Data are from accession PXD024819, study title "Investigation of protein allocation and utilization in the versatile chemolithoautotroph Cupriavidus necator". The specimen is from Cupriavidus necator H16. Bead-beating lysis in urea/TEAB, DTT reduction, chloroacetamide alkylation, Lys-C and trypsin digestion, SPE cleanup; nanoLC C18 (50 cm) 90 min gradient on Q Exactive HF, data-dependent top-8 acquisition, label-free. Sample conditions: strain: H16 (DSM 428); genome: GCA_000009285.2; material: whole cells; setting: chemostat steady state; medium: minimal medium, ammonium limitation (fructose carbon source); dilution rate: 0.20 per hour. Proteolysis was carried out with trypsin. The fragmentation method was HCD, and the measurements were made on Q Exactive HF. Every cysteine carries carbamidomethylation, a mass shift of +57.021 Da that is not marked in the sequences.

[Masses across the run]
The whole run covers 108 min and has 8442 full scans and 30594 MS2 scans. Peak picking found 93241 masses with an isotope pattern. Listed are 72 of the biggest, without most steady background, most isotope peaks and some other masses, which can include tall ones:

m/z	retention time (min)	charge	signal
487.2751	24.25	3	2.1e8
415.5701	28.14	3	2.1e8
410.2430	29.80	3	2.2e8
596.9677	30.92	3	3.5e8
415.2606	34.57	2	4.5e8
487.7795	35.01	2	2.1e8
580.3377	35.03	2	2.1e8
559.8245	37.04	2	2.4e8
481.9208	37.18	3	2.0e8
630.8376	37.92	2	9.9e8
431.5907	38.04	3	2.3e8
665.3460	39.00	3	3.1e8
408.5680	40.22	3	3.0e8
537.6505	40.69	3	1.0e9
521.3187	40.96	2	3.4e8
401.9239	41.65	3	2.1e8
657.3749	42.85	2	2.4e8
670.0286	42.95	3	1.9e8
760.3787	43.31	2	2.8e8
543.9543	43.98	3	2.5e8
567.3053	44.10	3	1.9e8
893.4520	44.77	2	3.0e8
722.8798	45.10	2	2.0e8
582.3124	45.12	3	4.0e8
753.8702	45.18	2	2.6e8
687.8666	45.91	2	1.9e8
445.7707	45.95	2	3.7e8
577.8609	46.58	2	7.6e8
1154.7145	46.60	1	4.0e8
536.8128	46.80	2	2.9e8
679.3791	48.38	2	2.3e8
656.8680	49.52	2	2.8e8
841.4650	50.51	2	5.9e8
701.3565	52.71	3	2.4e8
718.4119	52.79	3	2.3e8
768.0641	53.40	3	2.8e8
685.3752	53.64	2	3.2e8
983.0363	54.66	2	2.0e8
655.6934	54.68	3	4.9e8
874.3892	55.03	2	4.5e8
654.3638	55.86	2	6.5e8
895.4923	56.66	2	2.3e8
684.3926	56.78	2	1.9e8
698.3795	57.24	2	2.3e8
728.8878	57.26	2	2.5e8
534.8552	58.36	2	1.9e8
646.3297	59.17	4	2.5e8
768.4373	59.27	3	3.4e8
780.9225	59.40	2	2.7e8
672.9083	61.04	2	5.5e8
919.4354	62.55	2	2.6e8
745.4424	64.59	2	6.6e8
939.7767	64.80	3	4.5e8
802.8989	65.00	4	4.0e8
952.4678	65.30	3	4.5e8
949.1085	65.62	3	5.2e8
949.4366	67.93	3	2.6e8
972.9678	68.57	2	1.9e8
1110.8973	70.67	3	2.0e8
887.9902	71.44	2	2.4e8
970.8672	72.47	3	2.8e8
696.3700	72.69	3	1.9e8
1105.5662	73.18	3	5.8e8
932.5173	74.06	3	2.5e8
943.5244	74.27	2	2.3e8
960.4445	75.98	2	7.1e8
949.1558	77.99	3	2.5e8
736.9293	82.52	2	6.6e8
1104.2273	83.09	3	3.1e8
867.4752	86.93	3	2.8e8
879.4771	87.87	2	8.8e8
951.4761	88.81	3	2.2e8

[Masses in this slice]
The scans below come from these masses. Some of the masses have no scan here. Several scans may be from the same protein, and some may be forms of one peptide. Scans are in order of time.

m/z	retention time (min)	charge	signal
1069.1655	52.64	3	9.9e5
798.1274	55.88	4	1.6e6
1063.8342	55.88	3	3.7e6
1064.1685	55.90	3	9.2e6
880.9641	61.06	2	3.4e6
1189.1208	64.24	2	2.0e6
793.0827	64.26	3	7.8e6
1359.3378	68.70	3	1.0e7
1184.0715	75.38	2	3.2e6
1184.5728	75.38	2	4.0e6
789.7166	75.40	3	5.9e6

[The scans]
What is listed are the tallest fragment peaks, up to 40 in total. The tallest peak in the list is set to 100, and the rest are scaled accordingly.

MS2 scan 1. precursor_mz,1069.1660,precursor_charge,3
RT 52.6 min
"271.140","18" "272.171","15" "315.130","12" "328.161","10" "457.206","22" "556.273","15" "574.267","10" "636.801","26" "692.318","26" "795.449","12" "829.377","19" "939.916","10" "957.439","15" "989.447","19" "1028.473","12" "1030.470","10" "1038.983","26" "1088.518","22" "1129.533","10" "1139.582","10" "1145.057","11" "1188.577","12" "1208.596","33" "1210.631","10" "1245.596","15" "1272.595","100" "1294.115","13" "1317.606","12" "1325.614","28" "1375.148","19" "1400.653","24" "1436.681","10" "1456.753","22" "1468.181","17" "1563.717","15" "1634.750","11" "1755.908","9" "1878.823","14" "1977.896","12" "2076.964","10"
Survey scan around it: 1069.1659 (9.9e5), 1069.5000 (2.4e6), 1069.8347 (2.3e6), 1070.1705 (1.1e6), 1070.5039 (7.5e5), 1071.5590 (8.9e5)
Ions assigned:
* 272.171 = y2 +PR
* 692.318 = y5 +SWM[+15.9949]
* 829.377 = y6 +H
* 957.439 = y7 +Q
* 1028.473 = y8 +A
* 1272.595 = y10 +PF
* 636.801 = y10²⁺
* 1400.653 = y11 +Q
* 1563.717 = y12 +Y
* 1634.750 = y13 +A
* 1878.823 = y15 +DE
* 939.916 = y15²⁺
* 1977.896 = y16 +V
* 989.447 = y16²⁺
* 2076.964 = y17 +V
* 1038.983 = y17²⁺
* 1088.518 = y18²⁺ +V
* 1145.057 = y19²⁺ +L
* 1188.577 = y20²⁺ +S
* 1245.596 = y21²⁺ +N
* 1325.614 = y22²⁺ +C
* 1375.148 = y23²⁺ +V
* 1468.181 = y25²⁺ +GE
* 271.140 = b3 +AAQ
* 328.161 = b4 +G
* 457.206 = b5 +E
* 556.273 = b6 +V
* 1030.470 = b10
* 1129.533 = b11 +V
* 1208.596 = y10-CH4SO
* 315.130 = int. QGE
Best candidate: AAQGEVCNSLVVVDEAYQPFAQHSWM[+15.9949]PR, 99%

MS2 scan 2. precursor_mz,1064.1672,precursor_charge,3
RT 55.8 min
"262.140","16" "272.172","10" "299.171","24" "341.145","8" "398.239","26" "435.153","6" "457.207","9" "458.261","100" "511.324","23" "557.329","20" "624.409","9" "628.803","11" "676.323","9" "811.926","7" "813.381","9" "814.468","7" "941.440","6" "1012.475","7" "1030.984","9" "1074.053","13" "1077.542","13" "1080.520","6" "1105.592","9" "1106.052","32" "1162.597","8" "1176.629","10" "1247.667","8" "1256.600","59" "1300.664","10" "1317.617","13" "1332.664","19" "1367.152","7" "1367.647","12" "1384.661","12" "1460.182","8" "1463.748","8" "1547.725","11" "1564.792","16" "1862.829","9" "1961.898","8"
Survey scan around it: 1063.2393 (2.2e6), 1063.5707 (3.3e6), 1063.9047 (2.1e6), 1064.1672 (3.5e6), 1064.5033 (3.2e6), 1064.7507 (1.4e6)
Ions assigned:
* 272.172 = y2 +PR
* 676.323 = y5 +SWM
* 813.381 = y6 +H
* 941.440 = y7 +Q
* 1012.475 = y8 +A
* 1256.600 = y10 +PF
* 628.803 = y10²⁺
* 1384.661 = y11 +Q
* 1547.725 = y12 +Y
* 1862.829 = y15 +DEA
* 1961.898 = y16 +V
* 1030.984 = y17²⁺ +V
* 1080.520 = y18²⁺ +V
* 1317.617 = y22²⁺
* 1367.152 = y23²⁺ +V
* 1460.182 = y25²⁺ +GE
* 457.207 = b5
* 1367.647 = y23²⁺ iso1
Best candidate: AAQGEVCNSLVVVDEAYQPFAQHSWMPR selected as M+1, 99%

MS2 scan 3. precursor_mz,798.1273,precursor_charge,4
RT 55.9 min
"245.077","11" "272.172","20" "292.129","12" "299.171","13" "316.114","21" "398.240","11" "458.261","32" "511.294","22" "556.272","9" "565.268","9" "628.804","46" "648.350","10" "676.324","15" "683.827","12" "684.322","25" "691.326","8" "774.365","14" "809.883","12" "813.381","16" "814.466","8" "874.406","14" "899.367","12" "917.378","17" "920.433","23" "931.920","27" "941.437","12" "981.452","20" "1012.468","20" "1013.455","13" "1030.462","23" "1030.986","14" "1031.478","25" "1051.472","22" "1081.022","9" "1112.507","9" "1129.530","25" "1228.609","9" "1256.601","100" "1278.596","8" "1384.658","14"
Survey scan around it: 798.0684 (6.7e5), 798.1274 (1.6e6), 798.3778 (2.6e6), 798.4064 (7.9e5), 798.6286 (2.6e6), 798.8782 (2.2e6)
Against scan 1, this peptide measures about 16.00 Da lighter. The peaks in common include that scan's b6, b10, b11 and y2. Shifted by that mass, divided by the ion's charge: that scan's y5 to 676.324, y6 to 813.381, y7 to 941.437, y10 to 1256.601, y10²⁺ to 628.804.
Ions assigned:
* 272.172 = y2 +PR
* 676.324 = y5 +SWM
* 813.381 = y6 +H
* 941.437 = y7 +Q
* 1256.601 = y10 +PFA
* 628.804 = y10²⁺
* 1384.658 = y11 +Q
* 774.365 = y12²⁺ +Y
* 809.883 = y13²⁺ +A
* 874.406 = y14²⁺ +E
* 931.920 = y15²⁺ +D
* 981.452 = y16²⁺ +V
* 1030.986 = y17²⁺ +V
* 556.272 = b6
* 917.378 = b9 +CNS
* 1030.462 = b10 +L
* 1129.530 = b11 +V
* 1228.609 = b12 +V
* 683.827 = y11-H2O²⁺
* 684.322 = y11-NH3²⁺
* 899.367 = b9-H2O
* 1112.507 = b11-NH3
* 245.077 = int. DE
* 292.129 = int. YQ
* 316.114 = int. DEA
Best candidate: AAQGEVCNSLVVVDEAYQPFAQHSWMPR, 99%
Likely co-fragmented peptide: LATELTGWQINIMTQEESAQK/3 at m/z 797.73, with y6 691.326, y8 920.433, y9 1051.472, y11 1278.596

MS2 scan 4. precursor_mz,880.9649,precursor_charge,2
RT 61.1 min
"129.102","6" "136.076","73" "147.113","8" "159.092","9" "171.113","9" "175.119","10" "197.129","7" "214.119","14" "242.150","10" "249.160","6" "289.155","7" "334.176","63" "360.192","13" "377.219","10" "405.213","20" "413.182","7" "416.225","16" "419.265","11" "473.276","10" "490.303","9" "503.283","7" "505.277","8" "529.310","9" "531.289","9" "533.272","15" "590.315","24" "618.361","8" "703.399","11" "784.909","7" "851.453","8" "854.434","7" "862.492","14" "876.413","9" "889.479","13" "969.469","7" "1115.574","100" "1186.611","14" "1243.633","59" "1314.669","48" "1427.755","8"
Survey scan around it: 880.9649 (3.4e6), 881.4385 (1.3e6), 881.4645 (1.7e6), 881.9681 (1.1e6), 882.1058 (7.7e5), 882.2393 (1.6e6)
Ions assigned:
* 147.113 = y1 +K
* 503.283 = y4 +QLD
* 590.315 = y5 +S
* 703.399 = y6 +L
* 889.479 = y7 +W
* 1115.574 = y9 +PE
* 1186.611 = y10 +A
* 1243.633 = y11 +G
* 1314.669 = y12 +A
* 1427.755 = y13 +L
* 171.113 = b2 +LG
* 334.176 = b3 +Y
* 129.102 = y1-H2O
* 854.434 = b9-H2O
* 242.150 = int. QL
* 405.213 = int. GYLA
* 413.182 = int. PEW
* 136.076 = imm. Y
* 159.092 = imm. W
Best candidate: LGYLAGAPEWLSQLDK, 99%

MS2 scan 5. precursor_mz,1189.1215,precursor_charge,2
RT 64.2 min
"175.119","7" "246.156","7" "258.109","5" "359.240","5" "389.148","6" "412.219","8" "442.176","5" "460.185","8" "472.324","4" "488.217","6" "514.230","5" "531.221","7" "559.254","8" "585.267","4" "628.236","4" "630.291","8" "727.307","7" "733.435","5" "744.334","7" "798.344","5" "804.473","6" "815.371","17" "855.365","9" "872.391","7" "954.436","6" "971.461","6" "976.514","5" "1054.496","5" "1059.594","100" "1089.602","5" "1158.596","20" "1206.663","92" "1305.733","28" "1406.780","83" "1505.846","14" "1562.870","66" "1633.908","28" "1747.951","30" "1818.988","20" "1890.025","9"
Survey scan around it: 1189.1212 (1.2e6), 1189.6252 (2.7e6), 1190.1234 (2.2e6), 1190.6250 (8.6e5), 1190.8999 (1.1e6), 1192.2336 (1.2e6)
Ions assigned:
* 175.119 = y1 +R
* 246.156 = y2 +A
* 359.240 = y3 +L
* 472.324 = y4 +L
* 733.435 = y6 +NF
* 804.473 = y7 +A
* 1059.594 = y10 +PSA
* 1206.663 = y11 +F
* 1305.733 = y12 +V
* 1406.780 = y13 +T
* 1505.846 = y14 +V
* 1562.870 = y15 +G
* 1633.908 = y16 +A
* 1747.951 = y17 +N
* 1818.988 = y18 +A
* 1890.025 = y19 +A
* 488.217 = b5
* 559.254 = b6 +A
* 630.291 = b7 +A
* 744.334 = b8 +N
* 815.371 = b9 +A
* 872.391 = b10 +G
* 971.461 = b11 +V
* 727.307 = b8-NH3
* 798.344 = b9-NH3
* 855.365 = b10-NH3
* 954.436 = b11-NH3
* 1054.496 = b12-H2O
* 258.109 = int. AEG
* 389.148 = int. AEGM
Best candidate: VAEGMAANAGVTVFPSAANFLLAR, 99%

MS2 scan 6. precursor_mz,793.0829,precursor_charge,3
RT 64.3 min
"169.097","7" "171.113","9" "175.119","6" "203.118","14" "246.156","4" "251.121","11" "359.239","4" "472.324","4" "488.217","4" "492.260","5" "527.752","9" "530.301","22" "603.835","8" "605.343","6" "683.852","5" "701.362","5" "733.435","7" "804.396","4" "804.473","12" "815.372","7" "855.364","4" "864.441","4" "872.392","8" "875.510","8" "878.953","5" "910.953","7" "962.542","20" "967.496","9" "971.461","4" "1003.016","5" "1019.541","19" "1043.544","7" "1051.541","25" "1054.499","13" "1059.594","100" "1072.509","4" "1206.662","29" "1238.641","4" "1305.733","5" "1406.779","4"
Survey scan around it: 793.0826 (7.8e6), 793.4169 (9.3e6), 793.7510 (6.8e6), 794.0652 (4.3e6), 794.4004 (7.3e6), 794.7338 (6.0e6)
Same neutral mass as scan 5, at another charge and at about the same time. Shared peaks include that scan's y3, y4, y6, y7, y10, y11, y12 and y13.
Ions assigned:
* 175.119 = y1 +R
* 246.156 = y2 +A
* 359.239 = y3 +L
* 472.324 = y4 +L
* 733.435 = y6 +NF
* 804.473 = y7 +A
* 875.510 = y8 +A
* 962.542 = y9 +S
* 1059.594 = y10 +P
* 530.301 = y10²⁺
* 1206.662 = y11 +F
* 603.835 = y11²⁺
* 1305.733 = y12 +V
* 1406.779 = y13 +T
* 171.113 = b2 +VA
* 488.217 = b5 +EGM
* 815.372 = b9
* 872.392 = b10 +G
* 971.461 = b11 +V
* 1072.509 = b12 +T
* 855.364 = b10-NH3
* 1054.499 = b12-H2O
Best candidate: VAEGMAANAGVTVFPSAANFLLAR, 95% / VADGMAAQAGVTVFPSAANFLLAR, 5%
Another sequence also explains some of the peaks.

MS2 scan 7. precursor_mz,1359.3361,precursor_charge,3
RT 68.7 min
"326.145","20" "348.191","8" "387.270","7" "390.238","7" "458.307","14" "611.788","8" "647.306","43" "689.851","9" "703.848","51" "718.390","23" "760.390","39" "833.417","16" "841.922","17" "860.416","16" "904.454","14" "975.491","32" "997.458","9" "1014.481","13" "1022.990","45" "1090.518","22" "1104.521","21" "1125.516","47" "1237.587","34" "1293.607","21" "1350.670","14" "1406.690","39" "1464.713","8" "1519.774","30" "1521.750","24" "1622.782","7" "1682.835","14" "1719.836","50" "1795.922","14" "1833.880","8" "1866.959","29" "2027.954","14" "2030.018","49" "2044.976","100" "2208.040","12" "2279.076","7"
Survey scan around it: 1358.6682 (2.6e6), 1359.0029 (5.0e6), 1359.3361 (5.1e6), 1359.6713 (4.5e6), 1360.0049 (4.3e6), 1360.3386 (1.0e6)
Ions assigned:
* 387.270 = y3 +IVR
* 458.307 = y4 +A
* 718.390 = y6 +ME
* 833.417 = y7 +D
* 904.454 = y8 +A
* 975.491 = y9 +A
* 1090.518 = y10 +D
* 1237.587 = y11 +F
* 1350.670 = y12 +L
* 1464.713 = y13 +N
* 1622.782 = y15 +TG
* 1719.836 = y16 +P
* 1833.880 = y17 +N
* 2044.976 = y19 +PN
* 1022.990 = y19²⁺
* 2208.040 = y20 +Y
* 1104.521 = y20²⁺
* 2279.076 = y21 +A
* 997.458 = b10
* 1125.516 = b11 +Q
* 611.788 = b12²⁺ +P
* 1293.607 = b13 +A
* 647.306 = b13²⁺
* 1406.690 = b14 +I
* 703.848 = b14²⁺
* 1519.774 = b15 +I
* 760.390 = b15²⁺
* 1682.835 = b16 +Y
* 841.922 = b16²⁺
* 1795.922 = b17 +L
* 1866.959 = b18 +A
* 2030.018 = b19 +Y
* 2027.954 = y19-NH3
* 1014.481 = y19-NH3²⁺
* 326.145 = int. PNN
* 348.191 = int. YLA
* 390.238 = int. IIY
Best candidate: AAMLAAMAEHQPAIIYLAYPNNPTGNLFDAADMEAIVR selected as M+2, 99%

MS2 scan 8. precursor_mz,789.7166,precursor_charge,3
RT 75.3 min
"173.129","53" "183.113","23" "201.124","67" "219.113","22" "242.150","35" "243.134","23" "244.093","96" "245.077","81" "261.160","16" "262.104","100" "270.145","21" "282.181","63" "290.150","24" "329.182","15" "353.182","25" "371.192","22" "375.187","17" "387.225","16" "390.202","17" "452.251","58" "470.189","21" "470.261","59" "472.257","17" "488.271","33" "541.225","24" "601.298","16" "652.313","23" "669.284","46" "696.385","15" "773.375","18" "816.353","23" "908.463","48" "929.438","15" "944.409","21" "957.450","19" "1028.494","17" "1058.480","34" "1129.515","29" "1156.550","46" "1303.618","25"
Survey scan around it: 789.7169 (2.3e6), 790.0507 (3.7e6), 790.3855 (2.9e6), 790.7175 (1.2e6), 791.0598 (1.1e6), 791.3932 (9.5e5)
Ions assigned:
* 262.104 = y2 +QD
* 375.187 = y3 +L
* 201.124 = b2 +VT
* 387.225 = b4 +VS
* 488.271 = b5 +T
* 957.450 = b9
* 1028.494 = b10 +A
* 1156.550 = b11 +Q
* 1303.618 = b12 +F
* 244.093 = y2-H2O
* 245.077 = y2-NH3
* 183.113 = b2-H2O
* 282.181 = b3-H2O
* 470.261 = b5-H2O
* 173.129 = a2
* 219.113 = int. AF
* 242.150 = int. LQ
* 243.134 = int. LE
* 261.160 = int. FL
* 290.150 = int. AFA
* 329.182 = int. SLQ
* 390.202 = int. FLE
* 470.189 = int. PEEN
* 541.225 = int. PEENA
* 669.284 = int. PEENAQ
Best candidate: VTVSTPEENAQFLEAFAASLQD, 90%

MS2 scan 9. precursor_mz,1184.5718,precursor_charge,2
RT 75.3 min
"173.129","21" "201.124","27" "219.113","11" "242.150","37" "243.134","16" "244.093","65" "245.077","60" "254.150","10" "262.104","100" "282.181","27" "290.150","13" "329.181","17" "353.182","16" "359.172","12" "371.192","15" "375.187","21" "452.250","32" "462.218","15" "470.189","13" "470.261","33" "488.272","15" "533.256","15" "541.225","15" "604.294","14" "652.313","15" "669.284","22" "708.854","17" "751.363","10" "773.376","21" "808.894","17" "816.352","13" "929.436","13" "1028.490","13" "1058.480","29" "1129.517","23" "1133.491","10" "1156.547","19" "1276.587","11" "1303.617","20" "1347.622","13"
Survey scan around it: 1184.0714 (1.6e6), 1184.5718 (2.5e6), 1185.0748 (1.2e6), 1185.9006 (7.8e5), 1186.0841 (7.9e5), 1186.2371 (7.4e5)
Ions assigned:
* 262.104 = y2 +QD
* 375.187 = y3 +L
* 462.218 = y4 +S
* 533.256 = y5 +A
* 604.294 = y6 +A
* 751.363 = y7 +F
* 201.124 = b2 +VT
* 488.272 = b5 +VST
* 1028.490 = b10
* 1156.547 = b11 +Q
* 1303.617 = b12 +F
* 244.093 = y2-H2O
* 245.077 = y2-NH3
* 282.181 = b3-H2O
* 470.261 = b5-H2O
* 173.129 = a2
* 219.113 = int. AF
* 242.150 = int. LQ
* 243.134 = int. LE
* 290.150 = int. AFA
* 329.181 = int. SLQ
* 470.189 = int. PEEN
* 541.225 = int. PEENA
* 669.284 = int. PEENAQ
Best candidate: VTVSTPEENAQFLEAFAASLQD selected as M+1, 99%

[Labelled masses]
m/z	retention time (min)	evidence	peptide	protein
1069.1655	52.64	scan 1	AAQGEVCNSLVVVDEAYQPFAQHSWM[+15.9949]PR	hisC
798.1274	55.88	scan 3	AAQGEVCNSLVVVDEAYQPFAQHSWMPR	hisC
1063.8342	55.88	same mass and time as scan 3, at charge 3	AAQGEVCNSLVVVDEAYQPFAQHSWMPR	hisC
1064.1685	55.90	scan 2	AAQGEVCNSLVVVDEAYQPFAQHSWMPR selected as M+1	hisC
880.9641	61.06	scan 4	LGYLAGAPEWLSQLDK	hisC
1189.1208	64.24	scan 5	VAEGMAANAGVTVFPSAANFLLAR	hisC
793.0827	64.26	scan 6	VAEGMAANAGVTVFPSAANFLLAR	hisC
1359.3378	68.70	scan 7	AAMLAAMAEHQPAIIYLAYPNNPTGNLFDAADMEAIVR selected as M+2	hisC
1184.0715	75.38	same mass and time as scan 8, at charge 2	VTVSTPEENAQFLEAFAASLQD	hisC
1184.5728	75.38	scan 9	VTVSTPEENAQFLEAFAASLQD selected as M+1	hisC
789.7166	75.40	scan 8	VTVSTPEENAQFLEAFAASLQD	hisC

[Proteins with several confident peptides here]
- Scans 1, 2, 3, 4, 5, 6, 7, 8 and 9: 5 peptides of Histidinol-phosphate aminotransferase (hisC, Q0K688). These scans cover residues 146-211, 234-249, 288-311 and 345-366 of its 366 residues.